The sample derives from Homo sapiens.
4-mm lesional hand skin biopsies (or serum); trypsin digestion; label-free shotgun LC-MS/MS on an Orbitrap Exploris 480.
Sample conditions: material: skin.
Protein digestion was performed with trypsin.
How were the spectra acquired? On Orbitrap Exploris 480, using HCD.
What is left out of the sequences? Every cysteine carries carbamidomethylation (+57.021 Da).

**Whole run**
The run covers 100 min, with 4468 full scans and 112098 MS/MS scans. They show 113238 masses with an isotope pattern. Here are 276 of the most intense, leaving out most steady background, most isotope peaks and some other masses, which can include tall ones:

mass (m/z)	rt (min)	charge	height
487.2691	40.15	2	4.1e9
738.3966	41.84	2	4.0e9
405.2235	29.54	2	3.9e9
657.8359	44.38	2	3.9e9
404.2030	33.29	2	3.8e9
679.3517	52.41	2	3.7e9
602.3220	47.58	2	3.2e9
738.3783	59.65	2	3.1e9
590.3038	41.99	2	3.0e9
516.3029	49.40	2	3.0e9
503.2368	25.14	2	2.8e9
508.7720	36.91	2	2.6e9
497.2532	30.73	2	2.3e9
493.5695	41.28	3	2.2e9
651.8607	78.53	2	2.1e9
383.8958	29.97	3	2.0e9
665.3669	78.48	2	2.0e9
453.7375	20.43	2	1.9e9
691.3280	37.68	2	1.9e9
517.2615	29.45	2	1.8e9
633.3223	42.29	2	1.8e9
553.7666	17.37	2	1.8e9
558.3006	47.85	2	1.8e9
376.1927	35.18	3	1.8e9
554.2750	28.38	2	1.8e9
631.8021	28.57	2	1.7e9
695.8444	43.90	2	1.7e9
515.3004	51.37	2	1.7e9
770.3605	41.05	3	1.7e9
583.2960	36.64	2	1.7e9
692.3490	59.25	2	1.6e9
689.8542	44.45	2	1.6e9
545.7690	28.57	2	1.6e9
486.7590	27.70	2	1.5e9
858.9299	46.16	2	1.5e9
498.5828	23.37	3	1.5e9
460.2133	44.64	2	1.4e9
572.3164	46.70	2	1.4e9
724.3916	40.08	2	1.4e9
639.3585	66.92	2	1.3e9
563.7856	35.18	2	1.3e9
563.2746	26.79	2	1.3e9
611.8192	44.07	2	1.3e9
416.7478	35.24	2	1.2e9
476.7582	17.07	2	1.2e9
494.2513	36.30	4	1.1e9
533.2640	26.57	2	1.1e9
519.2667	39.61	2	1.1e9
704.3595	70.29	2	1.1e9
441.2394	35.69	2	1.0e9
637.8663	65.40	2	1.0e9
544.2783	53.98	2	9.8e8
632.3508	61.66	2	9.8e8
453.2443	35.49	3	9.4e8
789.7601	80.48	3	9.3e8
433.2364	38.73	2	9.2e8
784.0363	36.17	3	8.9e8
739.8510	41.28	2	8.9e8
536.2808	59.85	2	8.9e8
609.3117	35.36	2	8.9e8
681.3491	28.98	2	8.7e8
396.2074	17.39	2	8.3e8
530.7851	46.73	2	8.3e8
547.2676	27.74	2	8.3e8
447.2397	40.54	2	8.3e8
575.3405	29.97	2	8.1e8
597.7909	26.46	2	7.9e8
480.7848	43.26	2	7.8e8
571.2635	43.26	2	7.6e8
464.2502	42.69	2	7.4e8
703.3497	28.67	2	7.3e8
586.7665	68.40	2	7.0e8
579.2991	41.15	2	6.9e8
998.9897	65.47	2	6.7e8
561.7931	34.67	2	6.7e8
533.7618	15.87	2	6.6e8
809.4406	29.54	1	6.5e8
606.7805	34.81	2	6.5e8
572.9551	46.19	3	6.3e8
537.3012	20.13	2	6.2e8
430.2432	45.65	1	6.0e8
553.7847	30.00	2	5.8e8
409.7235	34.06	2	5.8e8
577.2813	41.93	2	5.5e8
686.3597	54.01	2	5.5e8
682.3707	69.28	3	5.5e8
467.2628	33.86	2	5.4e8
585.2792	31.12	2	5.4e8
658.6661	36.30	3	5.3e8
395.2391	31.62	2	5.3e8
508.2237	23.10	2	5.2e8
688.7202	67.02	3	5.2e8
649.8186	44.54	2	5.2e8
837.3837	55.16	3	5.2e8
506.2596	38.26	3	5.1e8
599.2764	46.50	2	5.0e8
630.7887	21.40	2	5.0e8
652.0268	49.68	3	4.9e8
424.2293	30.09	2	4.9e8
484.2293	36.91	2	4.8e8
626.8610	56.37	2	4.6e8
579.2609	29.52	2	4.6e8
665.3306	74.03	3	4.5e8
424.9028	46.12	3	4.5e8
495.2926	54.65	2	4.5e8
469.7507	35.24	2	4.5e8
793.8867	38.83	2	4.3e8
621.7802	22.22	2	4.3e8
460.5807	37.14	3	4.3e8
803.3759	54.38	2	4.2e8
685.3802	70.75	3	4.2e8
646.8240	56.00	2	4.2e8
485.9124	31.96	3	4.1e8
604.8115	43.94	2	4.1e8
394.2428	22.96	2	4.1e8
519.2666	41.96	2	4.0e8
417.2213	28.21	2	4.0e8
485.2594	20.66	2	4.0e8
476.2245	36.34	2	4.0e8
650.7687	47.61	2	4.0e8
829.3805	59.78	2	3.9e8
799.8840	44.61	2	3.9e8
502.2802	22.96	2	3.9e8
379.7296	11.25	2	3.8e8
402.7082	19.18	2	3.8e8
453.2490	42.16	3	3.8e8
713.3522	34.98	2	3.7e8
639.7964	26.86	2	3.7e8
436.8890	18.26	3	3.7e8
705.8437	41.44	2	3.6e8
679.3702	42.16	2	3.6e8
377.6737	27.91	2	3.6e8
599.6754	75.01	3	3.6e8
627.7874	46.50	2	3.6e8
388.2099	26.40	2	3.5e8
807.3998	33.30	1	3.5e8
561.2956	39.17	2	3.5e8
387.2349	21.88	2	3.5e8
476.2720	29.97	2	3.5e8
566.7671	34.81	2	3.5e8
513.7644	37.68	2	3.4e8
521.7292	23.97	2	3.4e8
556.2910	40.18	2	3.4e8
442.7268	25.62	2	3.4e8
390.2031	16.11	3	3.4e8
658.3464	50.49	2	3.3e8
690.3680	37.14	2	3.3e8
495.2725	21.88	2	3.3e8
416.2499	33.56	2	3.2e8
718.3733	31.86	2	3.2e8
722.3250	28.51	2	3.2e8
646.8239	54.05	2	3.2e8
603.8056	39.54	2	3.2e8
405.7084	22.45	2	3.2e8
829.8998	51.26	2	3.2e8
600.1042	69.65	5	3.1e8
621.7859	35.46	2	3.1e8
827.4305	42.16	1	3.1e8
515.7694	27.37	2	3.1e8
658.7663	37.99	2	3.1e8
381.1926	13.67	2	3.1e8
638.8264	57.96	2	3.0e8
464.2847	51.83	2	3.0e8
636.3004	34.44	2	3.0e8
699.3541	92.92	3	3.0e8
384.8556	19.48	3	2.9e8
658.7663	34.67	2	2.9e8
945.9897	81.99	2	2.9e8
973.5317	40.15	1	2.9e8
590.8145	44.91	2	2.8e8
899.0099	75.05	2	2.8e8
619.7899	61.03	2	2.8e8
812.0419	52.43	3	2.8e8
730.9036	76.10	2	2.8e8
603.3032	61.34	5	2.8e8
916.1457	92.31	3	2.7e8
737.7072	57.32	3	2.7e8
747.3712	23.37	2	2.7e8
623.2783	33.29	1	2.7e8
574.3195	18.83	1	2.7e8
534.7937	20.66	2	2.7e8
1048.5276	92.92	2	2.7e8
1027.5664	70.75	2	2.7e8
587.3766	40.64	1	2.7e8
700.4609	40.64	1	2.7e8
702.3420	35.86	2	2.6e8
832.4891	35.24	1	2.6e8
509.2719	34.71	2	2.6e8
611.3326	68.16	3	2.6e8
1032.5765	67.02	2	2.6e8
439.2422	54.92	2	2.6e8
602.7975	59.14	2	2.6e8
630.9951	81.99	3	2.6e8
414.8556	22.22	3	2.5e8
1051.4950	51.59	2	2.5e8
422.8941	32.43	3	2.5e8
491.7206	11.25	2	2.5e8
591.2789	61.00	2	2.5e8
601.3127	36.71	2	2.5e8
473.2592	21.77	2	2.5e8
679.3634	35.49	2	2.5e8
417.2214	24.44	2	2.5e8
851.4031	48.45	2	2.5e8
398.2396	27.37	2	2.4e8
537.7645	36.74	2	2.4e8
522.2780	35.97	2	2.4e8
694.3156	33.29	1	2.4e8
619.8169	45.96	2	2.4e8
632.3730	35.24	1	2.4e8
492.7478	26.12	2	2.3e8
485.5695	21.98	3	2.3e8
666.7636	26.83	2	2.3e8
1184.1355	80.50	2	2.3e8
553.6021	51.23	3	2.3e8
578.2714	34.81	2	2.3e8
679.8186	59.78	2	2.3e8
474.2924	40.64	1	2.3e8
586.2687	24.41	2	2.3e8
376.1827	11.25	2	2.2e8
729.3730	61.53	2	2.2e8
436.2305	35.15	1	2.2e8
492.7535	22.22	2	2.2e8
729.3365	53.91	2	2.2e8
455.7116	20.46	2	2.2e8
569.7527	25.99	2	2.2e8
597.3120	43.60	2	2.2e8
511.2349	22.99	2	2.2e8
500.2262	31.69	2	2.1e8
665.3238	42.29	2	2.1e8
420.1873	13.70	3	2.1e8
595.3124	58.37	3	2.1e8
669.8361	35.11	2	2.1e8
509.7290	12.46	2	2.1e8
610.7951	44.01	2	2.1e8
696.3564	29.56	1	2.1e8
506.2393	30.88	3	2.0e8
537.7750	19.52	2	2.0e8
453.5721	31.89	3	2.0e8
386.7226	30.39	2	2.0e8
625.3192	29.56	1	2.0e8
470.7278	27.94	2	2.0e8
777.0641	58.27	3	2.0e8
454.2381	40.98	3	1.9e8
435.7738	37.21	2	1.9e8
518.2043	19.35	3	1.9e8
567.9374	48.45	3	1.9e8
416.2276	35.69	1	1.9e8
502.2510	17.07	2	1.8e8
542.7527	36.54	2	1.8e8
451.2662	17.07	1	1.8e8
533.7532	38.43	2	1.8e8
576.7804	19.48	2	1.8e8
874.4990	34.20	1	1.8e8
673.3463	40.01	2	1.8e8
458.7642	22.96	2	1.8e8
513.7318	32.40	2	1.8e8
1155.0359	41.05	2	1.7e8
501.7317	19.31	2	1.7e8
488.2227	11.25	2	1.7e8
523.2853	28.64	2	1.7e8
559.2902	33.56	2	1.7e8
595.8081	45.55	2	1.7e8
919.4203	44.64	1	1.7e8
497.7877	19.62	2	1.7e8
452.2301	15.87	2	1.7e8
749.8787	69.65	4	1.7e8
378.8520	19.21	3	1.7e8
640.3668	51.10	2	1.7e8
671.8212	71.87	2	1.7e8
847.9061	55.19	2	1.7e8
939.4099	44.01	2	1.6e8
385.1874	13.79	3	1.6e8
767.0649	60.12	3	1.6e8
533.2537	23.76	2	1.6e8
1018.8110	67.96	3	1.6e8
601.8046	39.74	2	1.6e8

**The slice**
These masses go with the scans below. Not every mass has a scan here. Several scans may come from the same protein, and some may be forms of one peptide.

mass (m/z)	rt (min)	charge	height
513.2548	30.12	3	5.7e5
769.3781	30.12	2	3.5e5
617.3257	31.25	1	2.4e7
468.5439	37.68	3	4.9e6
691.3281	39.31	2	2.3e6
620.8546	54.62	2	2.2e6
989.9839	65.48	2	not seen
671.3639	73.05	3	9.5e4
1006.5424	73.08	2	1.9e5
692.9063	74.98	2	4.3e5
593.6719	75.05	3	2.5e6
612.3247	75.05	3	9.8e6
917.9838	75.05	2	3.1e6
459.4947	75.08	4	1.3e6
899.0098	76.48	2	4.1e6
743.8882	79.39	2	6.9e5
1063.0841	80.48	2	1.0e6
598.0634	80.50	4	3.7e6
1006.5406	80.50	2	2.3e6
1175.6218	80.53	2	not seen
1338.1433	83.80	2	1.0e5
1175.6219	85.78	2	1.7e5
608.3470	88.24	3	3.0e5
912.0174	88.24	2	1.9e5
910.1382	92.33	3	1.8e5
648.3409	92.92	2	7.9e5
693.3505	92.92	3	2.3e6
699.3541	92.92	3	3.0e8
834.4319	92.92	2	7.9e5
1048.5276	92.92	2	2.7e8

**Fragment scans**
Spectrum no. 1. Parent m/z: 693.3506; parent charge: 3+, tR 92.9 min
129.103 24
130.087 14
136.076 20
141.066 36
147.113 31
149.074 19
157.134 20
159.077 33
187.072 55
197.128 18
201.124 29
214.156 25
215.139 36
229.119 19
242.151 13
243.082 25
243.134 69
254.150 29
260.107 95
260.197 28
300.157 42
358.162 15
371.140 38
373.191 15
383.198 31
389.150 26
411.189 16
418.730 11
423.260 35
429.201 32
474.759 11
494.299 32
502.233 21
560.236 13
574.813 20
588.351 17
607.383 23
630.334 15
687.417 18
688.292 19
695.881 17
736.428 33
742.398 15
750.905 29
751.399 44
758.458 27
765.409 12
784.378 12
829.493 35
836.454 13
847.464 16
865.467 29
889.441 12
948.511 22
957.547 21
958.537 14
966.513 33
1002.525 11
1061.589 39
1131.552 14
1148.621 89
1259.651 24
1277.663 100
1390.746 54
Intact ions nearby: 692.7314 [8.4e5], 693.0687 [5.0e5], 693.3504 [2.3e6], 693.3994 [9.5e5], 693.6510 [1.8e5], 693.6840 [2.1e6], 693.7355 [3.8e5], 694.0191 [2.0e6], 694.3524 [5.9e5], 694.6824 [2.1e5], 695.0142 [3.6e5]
Assigned peaks: 147.113 -> y1, 260.197 -> y2, 423.260 -> y3, 494.299 -> y4, 607.383 -> y5, 736.428 -> y6, 865.467 -> y7, 948.511 -> y8, 474.759 -> y8^2, 1061.589 -> y9, 1148.621 -> y10, 574.813 -> y10^2, 1277.663 -> y11, 1390.746 -> y12, 695.881 -> y12^2, 187.072 -> b2, 300.157 -> b3, 429.201 -> b4, 560.236 -> b5, 688.292 -> b6, 129.103 -> y1-18, 130.087 -> y1-17, 847.464 -> y7-18, 1259.651 -> y11-18, 630.334 -> y11-18^2, 750.905 -> y13-18^2, 751.399 -> y13-17^2, 411.189 -> b4-18, 159.077 -> a2, 197.128 -> internal LT[Dehydrated], 201.124 -> internal SL, 214.156 -> internal QI-28, 215.139 -> internal LE-28, 229.119 -> internal DL, 242.151 -> internal QI, 243.134 -> internal LE, 260.107 -> internal MQ, 358.162 -> internal DLE, 371.140 -> internal EMQ-18, 373.191 -> internal MQI, 389.150 -> internal EMQ, 502.233 -> internal LEMQ, 136.076 -> imm(Y)
Likeliest peptide: ADLEMQIESLT[Dehydrated]EELAYLK (0.75); or ADLEMQIES[Dehydrated]LTEELAYLK (0.05)
Protein: Keratin, type I cytoskeletal 10 (KRT10, P13645) (or a close relative)

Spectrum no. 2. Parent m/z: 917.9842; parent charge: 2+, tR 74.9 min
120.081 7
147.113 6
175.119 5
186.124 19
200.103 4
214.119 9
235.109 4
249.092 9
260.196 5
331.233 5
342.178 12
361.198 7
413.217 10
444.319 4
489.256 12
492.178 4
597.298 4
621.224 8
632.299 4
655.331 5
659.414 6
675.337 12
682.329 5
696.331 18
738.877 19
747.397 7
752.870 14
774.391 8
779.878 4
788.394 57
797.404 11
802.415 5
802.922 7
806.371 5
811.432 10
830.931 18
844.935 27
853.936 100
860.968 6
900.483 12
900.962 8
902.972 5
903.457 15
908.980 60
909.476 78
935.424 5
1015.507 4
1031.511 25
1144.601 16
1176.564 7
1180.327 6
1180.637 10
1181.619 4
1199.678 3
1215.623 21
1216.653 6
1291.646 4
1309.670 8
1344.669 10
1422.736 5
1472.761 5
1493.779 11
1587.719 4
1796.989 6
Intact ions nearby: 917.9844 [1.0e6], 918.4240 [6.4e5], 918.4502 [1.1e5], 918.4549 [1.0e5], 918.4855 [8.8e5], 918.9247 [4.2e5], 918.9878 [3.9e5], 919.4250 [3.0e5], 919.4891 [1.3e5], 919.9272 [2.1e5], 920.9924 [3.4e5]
Assigned peaks: 147.113 -> y1, 260.196 -> y2, 331.233 -> y3, 444.319 -> y4, 659.414 -> y6, 1180.637 -> y10, 1309.670 -> y11, 1422.736 -> y12, 1493.779 -> y13, 747.397 -> y13^2, 811.432 -> y14^2, 860.968 -> y15^2, 214.119 -> b2, 342.178 -> b3, 413.217 -> b4, 655.331 -> b6, 935.424 -> b8, 1176.564 -> b10, 1291.646 -> y11-18, 738.877 -> y13-17^2, 802.415 -> y14-18^2, 802.922 -> y14-17^2, 186.124 -> a2, 908.980 -> parent-18^2, 909.476 -> parent-17^2
Likeliest peptide: NVQALEIELQSQLALK + a calcium ion in place of two protons (+37.947 Da) (site open) (0.90)
Protein: Keratin, type I cytoskeletal 10 (KRT10, P13645) (or a close relative)

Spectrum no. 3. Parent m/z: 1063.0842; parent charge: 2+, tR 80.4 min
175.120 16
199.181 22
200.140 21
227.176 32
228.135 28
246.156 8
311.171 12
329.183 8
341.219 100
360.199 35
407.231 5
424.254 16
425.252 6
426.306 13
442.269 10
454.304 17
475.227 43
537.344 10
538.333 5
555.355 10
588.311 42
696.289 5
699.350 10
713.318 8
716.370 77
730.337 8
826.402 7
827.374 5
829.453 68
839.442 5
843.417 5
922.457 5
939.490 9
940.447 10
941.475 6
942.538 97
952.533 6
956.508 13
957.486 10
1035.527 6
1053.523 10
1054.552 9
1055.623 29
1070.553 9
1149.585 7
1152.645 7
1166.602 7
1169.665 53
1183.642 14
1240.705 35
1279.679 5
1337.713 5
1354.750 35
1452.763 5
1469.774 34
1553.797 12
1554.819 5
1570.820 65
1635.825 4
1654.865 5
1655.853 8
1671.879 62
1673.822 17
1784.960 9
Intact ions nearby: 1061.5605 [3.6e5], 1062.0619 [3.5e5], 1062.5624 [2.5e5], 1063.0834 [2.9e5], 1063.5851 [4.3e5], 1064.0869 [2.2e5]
Assigned peaks: 175.120 -> y1, 246.156 -> y2, 360.199 -> y3, 475.227 -> y4, 588.311 -> y5, 716.370 -> y6, 829.453 -> y7, 942.538 -> y8, 1055.623 -> y9, 1169.665 -> y10, 1240.705 -> y11, 1354.750 -> y12, 1469.774 -> y13, 1570.820 -> y14, 1671.879 -> y15, 1784.960 -> y16, 227.176 -> b2, 341.219 -> b3, 454.304 -> b4, 555.355 -> b5, 956.508 -> b9, 1070.553 -> b10, 1183.642 -> b11, 699.350 -> y6-17, 1152.645 -> y10-17, 1337.713 -> y12-17, 1553.797 -> y14-17, 537.344 -> b5-18, 1053.523 -> b10-17, 1166.602 -> b11-17, 199.181 -> a2, 426.306 -> a4, 200.140 -> internal LN-28, 228.135 -> internal LN, 311.171 -> internal NLT-18, 329.183 -> internal NLT, 442.269 -> internal LNLT
Likeliest peptide: ILNLTTDNANILLQIDNAR (0.99)
Protein: Keratin, type I cytoskeletal 10 (KRT10, P13645) (or a close relative)

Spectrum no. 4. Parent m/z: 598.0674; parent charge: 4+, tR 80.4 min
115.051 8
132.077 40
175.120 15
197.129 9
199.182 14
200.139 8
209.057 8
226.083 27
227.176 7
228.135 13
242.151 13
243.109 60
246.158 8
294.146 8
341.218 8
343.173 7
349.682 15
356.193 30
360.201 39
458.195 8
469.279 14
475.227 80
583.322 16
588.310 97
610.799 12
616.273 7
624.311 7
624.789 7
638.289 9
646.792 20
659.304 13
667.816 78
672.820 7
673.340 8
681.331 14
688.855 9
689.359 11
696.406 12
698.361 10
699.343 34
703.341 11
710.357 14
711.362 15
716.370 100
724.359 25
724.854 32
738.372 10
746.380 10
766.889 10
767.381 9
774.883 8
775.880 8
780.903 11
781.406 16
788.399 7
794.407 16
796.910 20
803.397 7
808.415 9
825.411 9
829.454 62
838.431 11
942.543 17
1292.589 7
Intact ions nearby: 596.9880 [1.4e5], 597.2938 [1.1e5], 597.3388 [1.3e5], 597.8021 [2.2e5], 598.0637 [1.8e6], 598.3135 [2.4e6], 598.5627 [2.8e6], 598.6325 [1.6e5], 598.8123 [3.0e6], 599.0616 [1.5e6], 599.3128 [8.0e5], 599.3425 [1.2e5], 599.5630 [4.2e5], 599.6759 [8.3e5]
Compared with scan 3, the neutral mass is about 264.09 Da heavier. The two peak together, so the shorter may have broken off the longer in the ion source. Recurring here: that scan's y1, y2, y3, y4, y5, y6, y7 and y8.
Assigned peaks: 175.120 -> y1, 246.158 -> y2, 360.201 -> y3, 475.227 -> y4, 588.310 -> y5, 716.370 -> y6, 829.454 -> y7, 942.543 -> y8, 746.380 -> y13^2, 796.910 -> y14^2, 243.109 -> b2, 356.193 -> b3, 469.279 -> b4, 583.322 -> b5, 696.406 -> b6, 343.173 -> y3-17, 458.195 -> y4-17, 698.361 -> y6-18, 699.343 -> y6-17, 349.682 -> y6-18^2, 788.399 -> y14-17^2, 838.431 -> y15-18^2, 226.083 -> b2-17, 199.182 -> internal IL-28, 200.139 -> internal LN-28, 227.176 -> internal IL, 228.135 -> internal LN, 242.151 -> internal QI, 341.218 -> internal ILN
Likeliest peptide: NQILNLTTDNANILLQIDNAR + a sodium ion in place of a proton (+21.982 Da) (site open) (0.90)
Protein: Keratin, type I cytoskeletal 10 (KRT10, P13645) (or a close relative)

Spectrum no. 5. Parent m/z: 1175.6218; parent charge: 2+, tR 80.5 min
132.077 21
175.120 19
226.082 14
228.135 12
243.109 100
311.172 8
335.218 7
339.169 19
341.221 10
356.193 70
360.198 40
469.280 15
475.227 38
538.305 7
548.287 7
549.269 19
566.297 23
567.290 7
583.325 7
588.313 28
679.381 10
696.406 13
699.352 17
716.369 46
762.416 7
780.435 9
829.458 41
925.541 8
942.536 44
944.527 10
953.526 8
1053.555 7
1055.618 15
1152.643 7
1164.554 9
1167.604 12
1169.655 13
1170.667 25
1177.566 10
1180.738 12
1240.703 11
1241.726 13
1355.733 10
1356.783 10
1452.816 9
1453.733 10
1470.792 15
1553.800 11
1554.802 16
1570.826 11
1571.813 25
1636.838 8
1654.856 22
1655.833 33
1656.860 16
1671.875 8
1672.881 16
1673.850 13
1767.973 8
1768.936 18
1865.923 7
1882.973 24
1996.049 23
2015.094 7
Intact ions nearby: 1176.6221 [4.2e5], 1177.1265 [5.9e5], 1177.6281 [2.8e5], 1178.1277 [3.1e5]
Assigned peaks: 175.120 -> y1, 360.198 -> y3, 475.227 -> y4, 588.313 -> y5, 716.369 -> y6, 829.458 -> y7, 942.536 -> y8, 1055.618 -> y9, 1169.655 -> y10, 1240.703 -> y11, 1570.826 -> y14, 1671.875 -> y15, 243.109 -> b2, 356.193 -> b3, 469.280 -> b4, 566.297 -> b5, 679.381 -> b6, 780.435 -> b7, 699.352 -> y6-17, 1152.643 -> y10-17, 1553.800 -> y14-17, 1654.856 -> y15-17, 226.082 -> b2-17, 339.169 -> b3-17, 548.287 -> b5-18, 549.269 -> b5-17, 762.416 -> b7-18, 1164.554 -> b11-17, 228.135 -> internal NI, 341.221 -> internal NIL, 1554.802 -> y14-17 M+1
Likeliest peptide: NQILN[Ammonia-loss]LTTDNANILLQIDNAR (0.50); or NQILNLTTDN[Ammonia-loss]ANILLQIDNAR (0.10)
Protein: Keratin, type I cytoskeletal 10 (KRT10, P13645) (or a close relative), if the peptide is right

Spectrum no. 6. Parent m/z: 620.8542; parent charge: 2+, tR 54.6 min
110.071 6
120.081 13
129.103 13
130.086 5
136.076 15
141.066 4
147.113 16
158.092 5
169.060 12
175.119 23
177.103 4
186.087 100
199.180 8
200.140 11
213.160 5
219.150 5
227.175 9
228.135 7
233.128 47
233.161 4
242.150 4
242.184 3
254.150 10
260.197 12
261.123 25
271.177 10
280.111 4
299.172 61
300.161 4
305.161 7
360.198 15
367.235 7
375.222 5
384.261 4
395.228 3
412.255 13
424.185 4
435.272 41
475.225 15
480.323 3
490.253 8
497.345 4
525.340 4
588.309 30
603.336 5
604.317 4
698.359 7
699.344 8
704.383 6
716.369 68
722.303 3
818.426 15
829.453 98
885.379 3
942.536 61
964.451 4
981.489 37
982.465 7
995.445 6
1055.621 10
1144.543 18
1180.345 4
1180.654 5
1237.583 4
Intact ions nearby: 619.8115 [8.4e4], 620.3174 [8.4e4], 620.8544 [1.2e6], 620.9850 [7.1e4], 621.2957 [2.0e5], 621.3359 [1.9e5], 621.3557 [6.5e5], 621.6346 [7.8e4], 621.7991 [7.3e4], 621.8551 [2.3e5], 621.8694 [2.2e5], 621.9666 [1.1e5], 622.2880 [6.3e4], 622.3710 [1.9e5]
Relative to scan 3, the neutral mass is about 884.46 Da lighter. Recurring here: that scan's y1, y3, y4, y5, y6, y7, y8 and y9. Shifted by that mass: that scan's b10 to 186.087 (b2 here).
Assigned peaks: 175.119 -> y1, 360.198 -> y3, 475.225 -> y4, 588.309 -> y5, 716.369 -> y6, 829.453 -> y7, 942.536 -> y8, 1055.621 -> y9, 186.087 -> b2, 299.172 -> b3, 412.255 -> b4, 525.340 -> b5, 698.359 -> y6-18, 699.344 -> y6-17, 169.060 -> b2-17, 395.228 -> b4-17, 158.092 -> a2, 271.177 -> a3, 384.261 -> a4, 497.345 -> a5, 199.180 -> internal IL-28, 200.140 -> internal NI-28, 227.175 -> internal IL, 228.135 -> internal NI, 242.150 -> internal LQ
Likeliest peptide: ANILLQIDNAR (0.99)
Protein: Keratin, type I cytoskeletal 10 (KRT10, P13645) (or a close relative)

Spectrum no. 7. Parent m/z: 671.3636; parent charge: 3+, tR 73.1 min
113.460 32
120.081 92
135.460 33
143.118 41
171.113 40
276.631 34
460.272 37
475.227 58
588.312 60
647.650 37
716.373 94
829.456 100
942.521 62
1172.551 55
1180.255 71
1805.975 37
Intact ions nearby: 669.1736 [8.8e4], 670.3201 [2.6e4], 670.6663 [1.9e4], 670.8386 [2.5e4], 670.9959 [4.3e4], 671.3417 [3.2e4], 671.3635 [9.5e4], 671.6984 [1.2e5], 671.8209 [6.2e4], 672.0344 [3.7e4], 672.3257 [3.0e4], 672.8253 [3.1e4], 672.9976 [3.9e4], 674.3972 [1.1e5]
Against scan 3, this peptide measures about 113.08 Da lighter. The peaks in common include that scan's y4, y5, y6 and y7.
Assigned peaks: 475.227 -> y4, 588.312 -> y5, 716.373 -> y6, 829.456 -> y7
Likeliest peptide: LNLTTDNANILLQIDNAR (0.90)
Protein: Keratin, type I cytoskeletal 10 (KRT10, P13645) (or a close relative)

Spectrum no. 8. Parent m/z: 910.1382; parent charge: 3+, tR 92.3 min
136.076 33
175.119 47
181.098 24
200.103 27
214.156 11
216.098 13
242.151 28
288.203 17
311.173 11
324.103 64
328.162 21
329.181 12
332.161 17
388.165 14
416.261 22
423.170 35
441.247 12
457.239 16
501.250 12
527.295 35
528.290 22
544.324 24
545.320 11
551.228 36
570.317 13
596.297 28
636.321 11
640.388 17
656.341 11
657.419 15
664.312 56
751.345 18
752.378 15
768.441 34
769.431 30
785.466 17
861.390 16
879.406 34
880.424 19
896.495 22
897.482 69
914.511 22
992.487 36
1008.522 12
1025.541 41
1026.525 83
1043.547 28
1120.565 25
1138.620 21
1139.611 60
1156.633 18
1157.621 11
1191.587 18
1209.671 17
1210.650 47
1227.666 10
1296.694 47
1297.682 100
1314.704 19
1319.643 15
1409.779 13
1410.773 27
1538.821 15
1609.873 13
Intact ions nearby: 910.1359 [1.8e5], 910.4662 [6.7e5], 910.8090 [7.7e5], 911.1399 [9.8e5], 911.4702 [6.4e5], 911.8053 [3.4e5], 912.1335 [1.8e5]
Assigned peaks: no ion series assigned
Likeliest peptide: unidentified

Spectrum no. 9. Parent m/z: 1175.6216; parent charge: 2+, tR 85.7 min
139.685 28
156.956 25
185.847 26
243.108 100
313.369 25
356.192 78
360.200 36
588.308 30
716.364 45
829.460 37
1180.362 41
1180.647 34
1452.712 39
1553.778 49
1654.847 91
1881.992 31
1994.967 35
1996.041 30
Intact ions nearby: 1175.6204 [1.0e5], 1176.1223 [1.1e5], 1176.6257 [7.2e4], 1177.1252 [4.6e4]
Assigned peaks: 360.200 -> y3, 588.308 -> y5, 716.364 -> y6, 829.460 -> y7, 1553.778 -> y14, 1654.847 -> y15, 1881.992 -> y17, 243.108 -> b2, 356.192 -> b3
Likeliest peptide: NQILNLTTDN[Ammonia-loss]ANILLQIDNAR (0.20); or NQILNLTTDNAN[Ammonia-loss]ILLQIDNAR (0.20)
Protein: Keratin, type I cytoskeletal 10 (KRT10, P13645) (or a close relative), if the peptide is right

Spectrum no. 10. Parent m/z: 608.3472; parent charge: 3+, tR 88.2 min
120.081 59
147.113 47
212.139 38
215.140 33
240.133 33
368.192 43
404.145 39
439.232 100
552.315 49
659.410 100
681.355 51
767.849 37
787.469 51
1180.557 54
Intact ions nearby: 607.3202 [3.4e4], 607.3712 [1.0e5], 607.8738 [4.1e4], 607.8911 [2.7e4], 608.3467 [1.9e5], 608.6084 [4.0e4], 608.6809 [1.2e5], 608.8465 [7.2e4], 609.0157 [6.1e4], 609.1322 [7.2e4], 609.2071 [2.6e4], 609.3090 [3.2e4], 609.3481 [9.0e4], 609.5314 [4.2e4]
Assigned peaks: 147.113 -> y1, 659.410 -> y6, 787.469 -> y7, 240.133 -> b2, 368.192 -> b3, 439.232 -> b4, 552.315 -> b5, 681.355 -> b6, 212.139 -> a2
Likeliest peptide: [Delta:H(2)C(2)]-NVQALEIELQSQLALK (0.90)
Protein: Keratin, type I cytoskeletal 10 (KRT10, P13645) (or a close relative)

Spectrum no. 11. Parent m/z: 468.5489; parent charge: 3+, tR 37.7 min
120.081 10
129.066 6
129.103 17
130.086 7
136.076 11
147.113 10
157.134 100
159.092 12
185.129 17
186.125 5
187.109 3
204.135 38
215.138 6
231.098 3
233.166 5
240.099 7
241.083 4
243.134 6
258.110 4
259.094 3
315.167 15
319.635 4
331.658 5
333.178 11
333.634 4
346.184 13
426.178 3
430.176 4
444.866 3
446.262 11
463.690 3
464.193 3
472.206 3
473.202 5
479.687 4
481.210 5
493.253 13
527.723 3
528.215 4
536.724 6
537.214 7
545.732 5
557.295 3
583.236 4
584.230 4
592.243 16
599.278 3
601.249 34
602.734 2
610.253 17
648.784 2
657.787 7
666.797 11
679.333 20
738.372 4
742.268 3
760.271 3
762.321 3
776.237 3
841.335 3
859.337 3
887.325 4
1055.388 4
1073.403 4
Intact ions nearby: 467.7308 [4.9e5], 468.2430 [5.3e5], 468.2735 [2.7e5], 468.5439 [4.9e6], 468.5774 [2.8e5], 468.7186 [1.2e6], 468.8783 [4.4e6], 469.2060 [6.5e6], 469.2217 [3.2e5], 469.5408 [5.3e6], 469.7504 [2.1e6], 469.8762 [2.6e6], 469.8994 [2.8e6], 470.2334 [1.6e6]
Assigned peaks: 147.113 -> y1, 204.135 -> y2, 333.178 -> y3, 446.262 -> y4, 738.372 -> y6, 545.732 -> y9^2, 610.253 -> y10^2, 666.797 -> y11^2, 444.866 -> y11^3, 185.129 -> b2, 129.103 -> y1-18, 130.086 -> y1-17, 186.125 -> y2-18, 187.109 -> y2-17, 315.167 -> y3-18, 557.295 -> y5-18, 536.724 -> y9-18^2, 601.249 -> y10-18^2, 657.787 -> y11-18^2, 157.134 -> a2, 215.138 -> internal LE-28, 243.134 -> internal LE, 136.076 -> imm(Y)
Likeliest peptide: ALEESNYELEGK and a sodium ion in place of a proton (+21.982 Da), position not fixed by the fragments (0.90)
Protein: Keratin, type I cytoskeletal 10 (KRT10, P13645) (or a close relative)

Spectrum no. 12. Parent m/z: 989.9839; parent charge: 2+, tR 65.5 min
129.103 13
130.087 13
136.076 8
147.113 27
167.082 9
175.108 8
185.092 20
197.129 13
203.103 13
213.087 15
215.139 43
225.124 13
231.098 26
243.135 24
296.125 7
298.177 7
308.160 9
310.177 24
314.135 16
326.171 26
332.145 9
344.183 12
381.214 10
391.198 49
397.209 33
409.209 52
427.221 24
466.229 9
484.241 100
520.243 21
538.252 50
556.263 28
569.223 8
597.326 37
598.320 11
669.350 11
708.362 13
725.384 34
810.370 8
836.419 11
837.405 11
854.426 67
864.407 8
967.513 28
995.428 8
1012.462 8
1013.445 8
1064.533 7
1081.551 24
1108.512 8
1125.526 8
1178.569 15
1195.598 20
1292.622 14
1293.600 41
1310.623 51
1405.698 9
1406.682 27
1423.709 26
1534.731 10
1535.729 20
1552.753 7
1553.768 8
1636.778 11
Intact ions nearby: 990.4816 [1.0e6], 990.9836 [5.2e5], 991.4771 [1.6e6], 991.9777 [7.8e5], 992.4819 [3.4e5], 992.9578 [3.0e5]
Assigned peaks: 147.113 -> y1, 310.177 -> y2, 397.209 -> y3, 484.241 -> y4, 597.326 -> y5, 725.384 -> y6, 854.426 -> y7, 967.513 -> y8, 1081.551 -> y9, 1195.598 -> y10, 1310.623 -> y11, 1423.709 -> y12, 1552.753 -> y13, 243.135 -> b2, 326.171 -> b3, 427.221 -> b4, 556.263 -> b5, 669.350 -> b6, 1012.462 -> b9, 129.103 -> y1-18, 130.087 -> y1-17, 466.229 -> y4-18, 708.362 -> y6-17, 836.419 -> y7-18, 837.405 -> y7-17, 1064.533 -> y9-17, 1178.569 -> y10-17, 1292.622 -> y11-18, 1293.600 -> y11-17, 1405.698 -> y12-18, 1406.682 -> y12-17, 1534.731 -> y13-18, 1535.729 -> y13-17, 1636.778 -> y14-17, 225.124 -> b2-18, 308.160 -> b3-18, 409.209 -> b4-18, 538.252 -> b5-18, 995.428 -> b9-17, 1108.512 -> b10-17, 215.139 -> a2, 298.177 -> a3, 167.082 -> internal T[Dehydrated]T-18, 185.092 -> internal T[Dehydrated]T, 197.129 -> internal LT[Dehydrated], 203.103 -> internal TE-28, 213.087 -> internal TE-18, 231.098 -> internal TE, 296.125 -> internal T[Dehydrated]TE-18, 314.135 -> internal T[Dehydrated]TE, 344.183 -> internal TEI, 136.076 -> imm(Y), 1553.768 -> y13 M+1
Likeliest peptide: ELT[Dehydrated]TEIDNNIEQISSYK (0.45); or ELTT[Dehydrated]EIDNNIEQISSYK (0.40)
Protein: Keratin, type I cytoskeletal 10 (KRT10, P13645) (or a close relative)

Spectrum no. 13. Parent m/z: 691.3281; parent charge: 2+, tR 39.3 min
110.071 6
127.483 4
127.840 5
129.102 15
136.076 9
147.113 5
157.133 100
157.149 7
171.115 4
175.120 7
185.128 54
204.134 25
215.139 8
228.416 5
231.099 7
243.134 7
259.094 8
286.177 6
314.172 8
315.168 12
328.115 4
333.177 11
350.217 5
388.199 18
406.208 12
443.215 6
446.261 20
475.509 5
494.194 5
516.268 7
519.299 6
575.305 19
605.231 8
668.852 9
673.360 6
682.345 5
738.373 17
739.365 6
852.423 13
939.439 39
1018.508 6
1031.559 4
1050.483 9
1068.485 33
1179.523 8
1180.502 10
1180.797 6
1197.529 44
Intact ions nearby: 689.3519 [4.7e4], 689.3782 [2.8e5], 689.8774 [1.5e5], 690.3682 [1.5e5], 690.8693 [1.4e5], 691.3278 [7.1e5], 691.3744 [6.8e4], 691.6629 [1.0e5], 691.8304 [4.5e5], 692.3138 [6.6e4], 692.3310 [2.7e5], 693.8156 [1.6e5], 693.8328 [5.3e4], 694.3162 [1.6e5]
Relative to scan 11, this peptide measures about 21.98 Da lighter. The peaks in common include scan 11's b2, y1, y2, y3, y4 and y6.
Assigned peaks: 147.113 -> y1, 204.134 -> y2, 333.177 -> y3, 446.261 -> y4, 575.305 -> y5, 738.373 -> y6, 939.439 -> y8, 1068.485 -> y9, 1197.529 -> y10, 185.128 -> b2, 314.172 -> b3, 443.215 -> b4, 129.102 -> y1-18, 315.168 -> y3-18, 1050.483 -> y9-18, 1179.523 -> y10-18, 1180.502 -> y10-17, 157.133 -> a2, 286.177 -> a3, 215.139 -> internal LE-28, 231.099 -> internal EE-28, 243.134 -> internal LE, 259.094 -> internal EE, 136.076 -> imm(Y)
Likeliest peptide: ALEESNYELEGK (0.99)
Protein: Keratin, type I cytoskeletal 10 (KRT10, P13645) (or a close relative)

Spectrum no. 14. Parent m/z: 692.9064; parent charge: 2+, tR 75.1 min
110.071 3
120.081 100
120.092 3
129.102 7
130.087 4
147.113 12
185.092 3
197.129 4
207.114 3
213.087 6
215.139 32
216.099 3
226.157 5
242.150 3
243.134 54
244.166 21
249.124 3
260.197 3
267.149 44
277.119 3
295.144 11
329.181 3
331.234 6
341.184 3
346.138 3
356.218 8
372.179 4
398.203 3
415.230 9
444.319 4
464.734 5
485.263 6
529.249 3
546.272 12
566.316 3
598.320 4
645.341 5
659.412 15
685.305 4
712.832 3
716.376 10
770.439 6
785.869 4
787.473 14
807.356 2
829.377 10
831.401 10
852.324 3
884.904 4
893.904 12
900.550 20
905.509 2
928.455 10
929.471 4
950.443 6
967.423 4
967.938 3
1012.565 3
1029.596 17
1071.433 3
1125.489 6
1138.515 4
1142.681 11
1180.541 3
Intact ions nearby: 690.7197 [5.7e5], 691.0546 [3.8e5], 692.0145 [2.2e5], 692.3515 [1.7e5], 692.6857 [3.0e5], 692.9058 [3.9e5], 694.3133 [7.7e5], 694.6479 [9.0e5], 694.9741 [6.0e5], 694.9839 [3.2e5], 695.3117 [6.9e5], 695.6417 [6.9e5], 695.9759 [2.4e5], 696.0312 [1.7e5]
Compared with scan 10, the neutral mass is about 438.22 Da lighter. Recurring here: that scan's y1, y6 and y7. Shifted by that mass: scan 10's b6 to 243.134 (b2 here).
Assigned peaks: 147.113 -> y1, 260.197 -> y2, 331.234 -> y3, 444.319 -> y4, 659.412 -> y6, 787.473 -> y7, 900.550 -> y8, 1029.596 -> y9, 1142.681 -> y10, 243.134 -> b2, 356.218 -> b3, 485.263 -> b4, 129.102 -> y1-18, 130.087 -> y1-17, 770.439 -> y7-17, 1012.565 -> y9-17, 215.139 -> a2, 329.181 -> internal LQS, 372.179 -> internal EIE
Likeliest peptide: LEIELQSQLALK (0.99)
Protein: Keratin, type I cytoskeletal 10 (KRT10, P13645) (or a close relative)

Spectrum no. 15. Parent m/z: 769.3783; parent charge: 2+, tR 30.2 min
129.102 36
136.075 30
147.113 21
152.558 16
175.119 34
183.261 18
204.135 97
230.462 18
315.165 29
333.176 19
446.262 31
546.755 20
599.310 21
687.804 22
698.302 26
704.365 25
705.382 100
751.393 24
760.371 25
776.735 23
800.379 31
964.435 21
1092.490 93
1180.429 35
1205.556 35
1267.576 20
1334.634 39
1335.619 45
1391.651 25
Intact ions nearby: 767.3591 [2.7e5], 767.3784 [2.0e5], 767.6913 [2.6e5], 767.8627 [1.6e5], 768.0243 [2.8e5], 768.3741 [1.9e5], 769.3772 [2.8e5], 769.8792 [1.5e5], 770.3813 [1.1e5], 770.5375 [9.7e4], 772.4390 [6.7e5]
Compared with scan 13, the neutral mass is about 156.10 Da heavier. Shared peaks include scan 13's y1, y2, y3 and y4. Moved by the same mass: scan 13's b4 to 599.310 (b5 here).
Assigned peaks: 147.113 -> y1, 204.135 -> y2, 333.176 -> y3, 446.262 -> y4, 599.310 -> b5, 800.379 -> b7, 1092.490 -> b9, 546.755 -> b9^2, 1205.556 -> b10, 1334.634 -> b11, 1391.651 -> b12, 129.102 -> y1-18, 315.165 -> y3-18, 687.804 -> b12-17^2, 760.371 -> parent-18^2, 136.075 -> imm(Y)
Likeliest peptide: RALEESNYELEGK (0.99)
Protein: Keratin, type I cytoskeletal 10 (KRT10, P13645) (or a close relative)

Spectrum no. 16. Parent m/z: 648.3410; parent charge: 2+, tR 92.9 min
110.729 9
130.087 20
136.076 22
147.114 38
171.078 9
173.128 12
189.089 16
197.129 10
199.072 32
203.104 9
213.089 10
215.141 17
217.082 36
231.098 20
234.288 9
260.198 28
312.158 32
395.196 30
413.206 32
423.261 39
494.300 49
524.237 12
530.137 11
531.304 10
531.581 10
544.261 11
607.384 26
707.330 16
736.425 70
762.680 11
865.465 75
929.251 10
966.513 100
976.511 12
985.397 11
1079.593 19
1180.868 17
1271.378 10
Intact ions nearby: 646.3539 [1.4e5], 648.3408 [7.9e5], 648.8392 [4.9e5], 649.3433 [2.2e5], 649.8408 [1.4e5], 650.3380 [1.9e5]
Assigned peaks: 147.114 -> y1, 260.198 -> y2, 423.261 -> y3, 494.300 -> y4, 607.384 -> y5, 736.425 -> y6, 865.465 -> y7, 966.513 -> y8, 1079.593 -> y9, 217.082 -> b2, 130.087 -> y1-17, 531.304 -> y9-18^2, 199.072 -> b2-18, 312.158 -> b3-18, 413.206 -> b4-18, 189.089 -> a2, 197.129 -> internal LT-18, 203.104 -> internal TE-28, 213.089 -> internal TE-18, 215.141 -> internal LT, 231.098 -> internal TE, 136.076 -> imm(Y)
Likeliest peptide: ESLTEELAYLK (0.99)
Protein: Keratin, type I cytoskeletal 10 (KRT10, P13645) (or a close relative)

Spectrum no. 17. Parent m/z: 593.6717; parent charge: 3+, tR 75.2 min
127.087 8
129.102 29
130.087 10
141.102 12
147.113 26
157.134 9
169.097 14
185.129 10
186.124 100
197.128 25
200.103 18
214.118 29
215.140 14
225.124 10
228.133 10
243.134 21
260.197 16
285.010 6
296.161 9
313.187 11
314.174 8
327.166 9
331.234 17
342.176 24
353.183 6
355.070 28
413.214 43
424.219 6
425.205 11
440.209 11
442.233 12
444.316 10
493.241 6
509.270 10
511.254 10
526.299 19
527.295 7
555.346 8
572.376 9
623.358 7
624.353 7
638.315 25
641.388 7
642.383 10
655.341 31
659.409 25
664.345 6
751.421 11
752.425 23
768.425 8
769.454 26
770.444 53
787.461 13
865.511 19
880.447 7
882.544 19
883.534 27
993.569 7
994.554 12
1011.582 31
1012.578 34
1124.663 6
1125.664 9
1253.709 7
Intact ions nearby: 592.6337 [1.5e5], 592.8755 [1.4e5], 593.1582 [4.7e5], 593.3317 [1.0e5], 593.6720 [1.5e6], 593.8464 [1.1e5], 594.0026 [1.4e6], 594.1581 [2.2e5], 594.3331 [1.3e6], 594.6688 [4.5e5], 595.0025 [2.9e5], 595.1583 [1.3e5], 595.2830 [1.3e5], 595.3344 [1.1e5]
Assigned peaks: no ion series assigned
Likeliest peptide: unassigned

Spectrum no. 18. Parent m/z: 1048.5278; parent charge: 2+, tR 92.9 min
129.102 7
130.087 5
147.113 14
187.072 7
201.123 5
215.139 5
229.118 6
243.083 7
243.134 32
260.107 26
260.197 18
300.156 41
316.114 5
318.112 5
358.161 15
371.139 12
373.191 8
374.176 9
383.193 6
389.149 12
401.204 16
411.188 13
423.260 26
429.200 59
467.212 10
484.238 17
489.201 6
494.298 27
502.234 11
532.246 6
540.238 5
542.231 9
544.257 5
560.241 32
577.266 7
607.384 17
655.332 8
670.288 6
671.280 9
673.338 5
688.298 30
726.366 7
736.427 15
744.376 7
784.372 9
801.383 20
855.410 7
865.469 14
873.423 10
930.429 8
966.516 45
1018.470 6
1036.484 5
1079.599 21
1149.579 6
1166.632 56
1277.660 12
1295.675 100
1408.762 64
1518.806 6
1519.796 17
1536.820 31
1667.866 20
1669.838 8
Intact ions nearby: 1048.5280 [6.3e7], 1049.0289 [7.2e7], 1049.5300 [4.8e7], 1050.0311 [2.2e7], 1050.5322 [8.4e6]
Relative to scan 16, the neutral mass is about 800.37 Da heavier. The two peak together, so the shorter may have broken off the longer in the ion source. The peaks in common include scan 16's y2, y3, y4, y5, y6, y7, y8 and y9.
Assigned peaks: 147.113 -> y1, 260.197 -> y2, 423.260 -> y3, 494.298 -> y4, 607.384 -> y5, 736.427 -> y6, 865.469 -> y7, 966.516 -> y8, 1079.599 -> y9, 1166.632 -> y10, 1295.675 -> y11, 1408.762 -> y12, 1536.820 -> y13, 1667.866 -> y14, 187.072 -> b2, 300.156 -> b3, 429.200 -> b4, 560.241 -> b5, 688.298 -> b6, 801.383 -> b7, 930.429 -> b8, 129.102 -> y1-18, 130.087 -> y1-17, 1277.660 -> y11-18, 1518.806 -> y13-18, 1519.796 -> y13-17, 411.188 -> b4-18, 542.231 -> b5-18, 670.288 -> b6-18, 401.204 -> a4, 532.246 -> a5, 201.123 -> internal SL, 215.139 -> internal LT, 229.118 -> internal DL, 243.134 -> internal LE, 260.107 -> internal MQ, 358.161 -> internal DLE, 371.139 -> internal EMQ-18, 373.191 -> internal MQI, 374.176 -> internal LEM, 389.149 -> internal EMQ, 489.201 -> internal DLEM, 502.234 -> internal LEMQ
Likeliest peptide: ADLEMQIESLTEELAYLK (0.99)
Protein: Keratin, type I cytoskeletal 10 (KRT10, P13645) (or a close relative)

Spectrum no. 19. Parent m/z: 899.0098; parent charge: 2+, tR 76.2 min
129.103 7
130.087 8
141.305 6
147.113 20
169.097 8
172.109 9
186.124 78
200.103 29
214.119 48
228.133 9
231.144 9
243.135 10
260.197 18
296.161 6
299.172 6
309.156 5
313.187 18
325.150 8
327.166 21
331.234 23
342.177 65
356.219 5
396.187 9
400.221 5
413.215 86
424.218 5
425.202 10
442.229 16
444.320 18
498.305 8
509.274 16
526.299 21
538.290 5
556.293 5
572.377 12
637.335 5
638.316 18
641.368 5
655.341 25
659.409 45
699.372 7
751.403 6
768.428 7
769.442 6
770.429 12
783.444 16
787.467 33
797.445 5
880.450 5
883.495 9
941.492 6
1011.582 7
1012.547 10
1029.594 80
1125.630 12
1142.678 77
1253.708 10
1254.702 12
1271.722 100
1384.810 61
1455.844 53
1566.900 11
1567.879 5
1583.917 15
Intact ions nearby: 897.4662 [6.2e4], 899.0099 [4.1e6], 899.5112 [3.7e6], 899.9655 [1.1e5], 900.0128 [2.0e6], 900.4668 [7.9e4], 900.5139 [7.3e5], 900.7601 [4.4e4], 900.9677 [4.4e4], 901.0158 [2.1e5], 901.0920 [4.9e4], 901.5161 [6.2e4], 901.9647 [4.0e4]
Relative to scan 10, the neutral mass is about 26.01 Da lighter. Shared peaks include that scan's y1, y6 and y7. Moved by the same mass: that scan's b2 to 214.119, b3 to 342.177, b4 to 413.215, b5 to 526.299, b6 to 655.341.
Assigned peaks: 147.113 -> y1, 260.197 -> y2, 331.234 -> y3, 444.320 -> y4, 572.377 -> y5, 659.409 -> y6, 787.467 -> y7, 1029.594 -> y9, 1142.678 -> y10, 1271.722 -> y11, 1384.810 -> y12, 1455.844 -> y13, 214.119 -> b2, 342.177 -> b3, 413.215 -> b4, 526.299 -> b5, 655.341 -> b6, 768.428 -> b7, 129.103 -> y1-18, 130.087 -> y1-17, 1011.582 -> y9-18, 1253.708 -> y11-18, 1254.702 -> y11-17, 783.444 -> y14-18^2, 325.150 -> b3-17, 396.187 -> b4-17, 509.274 -> b5-17, 637.335 -> b6-18, 638.316 -> b6-17, 751.403 -> b7-17, 880.450 -> b8-17, 186.124 -> a2, 498.305 -> a5, 172.109 -> internal QA-28, 200.103 -> internal QA, 228.133 -> internal VQ, 243.135 -> internal LE, 299.172 -> internal VQA, 313.187 -> internal QAL, 356.219 -> internal LEI, 400.221 -> internal SQLA, 442.229 -> internal QALE
Likeliest peptide: NVQALEIELQSQLALK (0.99)
Protein: Keratin, type I cytoskeletal 10 (KRT10, P13645) (or a close relative)

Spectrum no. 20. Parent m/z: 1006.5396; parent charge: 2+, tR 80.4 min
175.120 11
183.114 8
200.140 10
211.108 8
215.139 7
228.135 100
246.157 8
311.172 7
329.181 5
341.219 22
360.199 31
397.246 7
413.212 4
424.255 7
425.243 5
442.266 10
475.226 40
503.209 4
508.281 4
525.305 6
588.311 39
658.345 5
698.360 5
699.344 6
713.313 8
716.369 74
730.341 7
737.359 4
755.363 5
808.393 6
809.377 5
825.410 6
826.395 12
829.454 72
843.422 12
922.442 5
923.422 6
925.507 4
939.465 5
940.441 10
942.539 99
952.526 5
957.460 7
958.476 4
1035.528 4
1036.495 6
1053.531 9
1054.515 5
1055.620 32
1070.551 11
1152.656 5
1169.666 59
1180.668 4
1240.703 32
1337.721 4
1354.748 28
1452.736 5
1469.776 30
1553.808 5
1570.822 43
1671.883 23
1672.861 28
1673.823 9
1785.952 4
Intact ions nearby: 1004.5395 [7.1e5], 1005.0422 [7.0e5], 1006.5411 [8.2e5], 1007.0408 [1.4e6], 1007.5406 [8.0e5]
The same neutral mass as scan 7, in a different charge state, but 7 min later. Recurring here: scan 7's y4, y5, y6 and y7.
Assigned peaks: 175.120 -> y1, 246.157 -> y2, 360.199 -> y3, 475.226 -> y4, 588.311 -> y5, 716.369 -> y6, 829.454 -> y7, 942.539 -> y8, 1055.620 -> y9, 1169.666 -> y10, 1240.703 -> y11, 1354.748 -> y12, 1469.776 -> y13, 1570.822 -> y14, 1671.883 -> y15, 228.135 -> b2, 341.219 -> b3, 442.266 -> b4, 658.345 -> b6, 843.422 -> b8, 957.460 -> b9, 1070.551 -> b10, 698.360 -> y6-18, 699.344 -> y6-17, 925.507 -> y8-17, 1337.721 -> y12-17, 1452.736 -> y13-17, 1553.808 -> y14-17, 211.108 -> b2-17, 424.255 -> b4-18, 425.243 -> b4-17, 525.305 -> b5-18, 755.363 -> b7-17, 825.410 -> b8-18, 826.395 -> b8-17, 940.441 -> b9-17, 1053.531 -> b10-17, 200.140 -> a2, 215.139 -> internal LT, 311.172 -> internal NLT-18, 329.181 -> internal NLT, 413.212 -> internal NANI
Likeliest peptide: LNLTTDNANILLQIDNAR (0.99)
Protein: Keratin, type I cytoskeletal 10 (KRT10, P13645) (or a close relative)

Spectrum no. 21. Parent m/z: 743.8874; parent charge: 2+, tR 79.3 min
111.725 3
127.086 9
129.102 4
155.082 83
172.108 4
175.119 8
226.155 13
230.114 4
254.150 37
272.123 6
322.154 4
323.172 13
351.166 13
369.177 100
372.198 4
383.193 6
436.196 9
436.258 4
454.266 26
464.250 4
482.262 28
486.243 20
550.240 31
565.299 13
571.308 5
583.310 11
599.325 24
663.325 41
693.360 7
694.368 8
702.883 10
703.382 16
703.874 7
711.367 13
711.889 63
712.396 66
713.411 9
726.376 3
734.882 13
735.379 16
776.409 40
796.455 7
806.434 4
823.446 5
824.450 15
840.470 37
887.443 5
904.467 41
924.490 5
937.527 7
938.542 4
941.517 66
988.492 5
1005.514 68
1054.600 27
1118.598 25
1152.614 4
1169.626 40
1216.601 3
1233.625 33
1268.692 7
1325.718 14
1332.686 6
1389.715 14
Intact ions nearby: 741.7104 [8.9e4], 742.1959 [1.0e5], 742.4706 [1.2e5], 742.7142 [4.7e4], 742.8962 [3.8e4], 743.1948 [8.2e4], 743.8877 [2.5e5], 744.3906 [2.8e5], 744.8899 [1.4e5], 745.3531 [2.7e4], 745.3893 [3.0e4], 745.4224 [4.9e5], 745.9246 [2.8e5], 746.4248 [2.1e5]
Assigned peaks: 175.119 -> y1, 322.154 -> y2, 436.196 -> y3, 550.240 -> y4, 663.325 -> y5, 776.409 -> y6, 904.467 -> y7, 1005.514 -> y8, 1118.598 -> y9, 1233.625 -> y10, 1332.686 -> y11, 1389.715 -> y12, 155.082 -> b2, 254.150 -> b3, 369.177 -> b4, 482.262 -> b5, 583.310 -> b6, 711.367 -> b7, 824.450 -> b8, 937.527 -> b9, 372.198 -> y3-64, 486.243 -> y4-64, 599.325 -> y5-64, 840.470 -> y7-64, 887.443 -> y7-17, 941.517 -> y8-64, 988.492 -> y8-17, 1054.600 -> y9-64, 1169.626 -> y10-64, 1216.601 -> y10-17, 1268.692 -> y11-64, 1325.718 -> y12-64, 351.166 -> b4-18, 464.250 -> b5-18, 565.299 -> b6-18, 693.360 -> b7-18, 806.434 -> b8-18, 127.086 -> a2, 226.155 -> a3, 454.266 -> a5, 796.455 -> a8, 711.889 -> parent-64^2, 734.882 -> parent-18^2, 735.379 -> parent-17^2, 230.114 -> internal TQ, 272.123 -> internal GVD, 712.396 -> parent-64^2 M+1
Likeliest peptide: PGVDLTQLLNNM[Oxidation]R (0.99)
Protein: Keratin, type I cytoskeletal 10 (KRT10, P13645) (or a close relative)

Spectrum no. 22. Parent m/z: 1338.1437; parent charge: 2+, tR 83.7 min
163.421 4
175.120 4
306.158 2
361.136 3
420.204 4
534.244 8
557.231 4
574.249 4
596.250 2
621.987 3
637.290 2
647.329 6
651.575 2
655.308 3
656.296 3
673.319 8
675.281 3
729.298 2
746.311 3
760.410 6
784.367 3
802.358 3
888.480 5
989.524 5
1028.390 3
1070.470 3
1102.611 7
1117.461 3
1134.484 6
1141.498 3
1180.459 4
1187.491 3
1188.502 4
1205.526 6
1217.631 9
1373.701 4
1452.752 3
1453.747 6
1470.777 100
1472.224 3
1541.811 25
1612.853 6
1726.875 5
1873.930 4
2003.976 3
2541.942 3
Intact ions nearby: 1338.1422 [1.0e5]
Assigned peaks: 175.120 -> y1, 306.158 -> y2, 420.204 -> y3, 534.244 -> y4, 647.329 -> y5, 760.410 -> y6, 888.480 -> y7, 989.524 -> y8, 1102.611 -> y9, 1217.631 -> y10, 1373.701 -> y12, 1470.777 -> y13, 1541.811 -> y14, 1612.853 -> y15, 1726.875 -> y16, 1873.930 -> y17, 361.136 -> b4, 574.249 -> b6, 673.319 -> b7, 802.358 -> b8, 1134.484 -> b11, 1205.526 -> b12, 1452.752 -> y13-18, 1453.747 -> y13-17, 557.231 -> b6-17, 655.308 -> b7-18, 656.296 -> b7-17, 1070.470 -> b11-64, 1117.461 -> b11-17, 1187.491 -> b12-18, 1188.502 -> b12-17
Likeliest peptide: STGDVNVEM[Oxidation]NAAPGVDLTQLLNNMR (0.99)
Protein: Keratin, type I cytoskeletal 10 (KRT10, P13645) (or a close relative)

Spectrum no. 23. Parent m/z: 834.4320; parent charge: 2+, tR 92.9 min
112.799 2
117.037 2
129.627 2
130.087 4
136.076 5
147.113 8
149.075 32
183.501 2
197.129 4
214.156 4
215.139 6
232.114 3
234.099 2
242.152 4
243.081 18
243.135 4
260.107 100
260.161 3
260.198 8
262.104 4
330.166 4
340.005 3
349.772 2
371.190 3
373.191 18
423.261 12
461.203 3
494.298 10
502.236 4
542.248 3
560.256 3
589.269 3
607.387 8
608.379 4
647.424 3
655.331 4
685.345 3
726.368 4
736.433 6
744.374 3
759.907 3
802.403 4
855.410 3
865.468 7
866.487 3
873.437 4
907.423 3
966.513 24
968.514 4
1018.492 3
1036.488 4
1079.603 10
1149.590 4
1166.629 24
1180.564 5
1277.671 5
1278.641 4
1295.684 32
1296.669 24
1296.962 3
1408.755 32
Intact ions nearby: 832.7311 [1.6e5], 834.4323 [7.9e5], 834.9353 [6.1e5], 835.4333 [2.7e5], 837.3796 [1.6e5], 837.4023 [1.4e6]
Against scan 16, the neutral mass is about 372.18 Da heavier. The two peak together, so the shorter may have broken off the longer in the ion source. The peaks in common include that scan's y2, y3, y4, y5, y6, y7, y8 and y9. Moved by the same mass: that scan's b2 to 589.269 (b5 here).
Assigned peaks: 147.113 -> y1, 260.198 -> y2, 423.261 -> y3, 494.298 -> y4, 607.387 -> y5, 736.433 -> y6, 865.468 -> y7, 966.513 -> y8, 1079.603 -> y9, 1166.629 -> y10, 1295.684 -> y11, 1408.755 -> y12, 260.107 -> b2, 373.191 -> b3, 502.236 -> b4, 589.269 -> b5, 130.087 -> y1-17, 1149.590 -> y10-17, 1277.671 -> y11-18, 1278.641 -> y11-17, 759.907 -> y13-18^2, 243.081 -> b2-17, 232.114 -> a2, 197.129 -> internal LT-18, 214.156 -> internal QI-28, 215.139 -> internal LT, 242.152 -> internal QI, 243.135 -> internal IE, 330.166 -> internal IES, 371.190 -> internal QIE, 136.076 -> imm(Y)
Likeliest peptide: MQIESLTEELAYLK (0.99)
Protein: Keratin, type I cytoskeletal 10 (KRT10, P13645) (or a close relative)

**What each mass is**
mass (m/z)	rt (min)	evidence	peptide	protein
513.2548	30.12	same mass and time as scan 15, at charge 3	RALEESNYELEGK	KRT10 (or a close relative)
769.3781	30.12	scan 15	RALEESNYELEGK	KRT10 (or a close relative)
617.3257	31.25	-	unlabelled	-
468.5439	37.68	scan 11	ALEESNYELEGK, carrying a sodium ion in place of a proton (+21.982 Da) at an undetermined site	KRT10 (or a close relative)
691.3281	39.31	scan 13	ALEESNYELEGK	KRT10 (or a close relative)
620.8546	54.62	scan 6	ANILLQIDNAR	KRT10 (or a close relative)
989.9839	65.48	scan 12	ELT[Dehydrated]TEIDNNIEQISSYK (site uncertain)	KRT10 (or a close relative)
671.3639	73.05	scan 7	LNLTTDNANILLQIDNAR	KRT10 (or a close relative)
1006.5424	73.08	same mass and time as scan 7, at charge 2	LNLTTDNANILLQIDNAR	KRT10 (or a close relative)
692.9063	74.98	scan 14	LEIELQSQLALK	KRT10 (or a close relative)
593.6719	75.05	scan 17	unlabelled	-
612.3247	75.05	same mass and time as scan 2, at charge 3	NVQALEIELQSQLALK, carrying a calcium ion in place of two protons (+37.947 Da) at an undetermined site	KRT10 (or a close relative)
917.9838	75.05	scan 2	NVQALEIELQSQLALK, carrying a calcium ion in place of two protons (+37.947 Da) at an undetermined site	KRT10 (or a close relative)
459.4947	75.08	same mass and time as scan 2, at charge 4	NVQALEIELQSQLALK + a calcium ion in place of two protons (+37.947 Da) (site open)	KRT10 (or a close relative)
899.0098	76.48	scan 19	NVQALEIELQSQLALK	KRT10 (or a close relative)
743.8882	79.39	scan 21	PGVDLTQLLNNM[Oxidation]R	KRT10 (or a close relative)
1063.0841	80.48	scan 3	ILNLTTDNANILLQIDNAR	KRT10 (or a close relative)
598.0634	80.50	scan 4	NQILNLTTDNANILLQIDNAR with a sodium ion in place of a proton (+21.982 Da); the site is not settled	KRT10 (or a close relative)
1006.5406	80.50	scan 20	LNLTTDNANILLQIDNAR	KRT10 (or a close relative)
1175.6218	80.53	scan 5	NQILN[Ammonia-loss]LTTDNANILLQIDNAR (only a guess)	KRT10 (or a close relative), if the peptide is right
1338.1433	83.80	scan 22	STGDVNVEM[Oxidation]NAAPGVDLTQLLNNMR	KRT10 (or a close relative)
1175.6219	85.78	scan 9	NQILNLTTDN[Ammonia-loss]ANILLQIDNAR (only a guess)	KRT10 (or a close relative), if the peptide is right
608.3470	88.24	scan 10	[Delta:H(2)C(2)]-NVQALEIELQSQLALK	KRT10 (or a close relative)
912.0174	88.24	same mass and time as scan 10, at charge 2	[Delta:H(2)C(2)]-NVQALEIELQSQLALK	KRT10 (or a close relative)
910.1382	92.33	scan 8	unlabelled	-
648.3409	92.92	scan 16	ESLTEELAYLK	KRT10 (or a close relative)
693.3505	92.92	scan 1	ADLEMQIESLT[Dehydrated]EELAYLK (site uncertain)	KRT10 (or a close relative)
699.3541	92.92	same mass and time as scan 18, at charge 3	ADLEMQIESLTEELAYLK	KRT10 (or a close relative)
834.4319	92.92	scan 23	MQIESLTEELAYLK	KRT10 (or a close relative)
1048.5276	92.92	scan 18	ADLEMQIESLTEELAYLK	KRT10 (or a close relative)

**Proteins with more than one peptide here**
- Scans 1, 2, 3, 4, 6, 7, 10, 11, 12, 13, 14, 15, 16, 18, 19, 20, 21, 22 and 23: 14 peptides of Keratin, type I cytoskeletal 10 (KRT10, P13645). These scans cover residues 165-177, 208-228, 267-284, 298-322, 346-362 and 371-386 of its 584 residues. 1 of the peptides could also come from a close relative. Scans 5 and 9 may belong here too.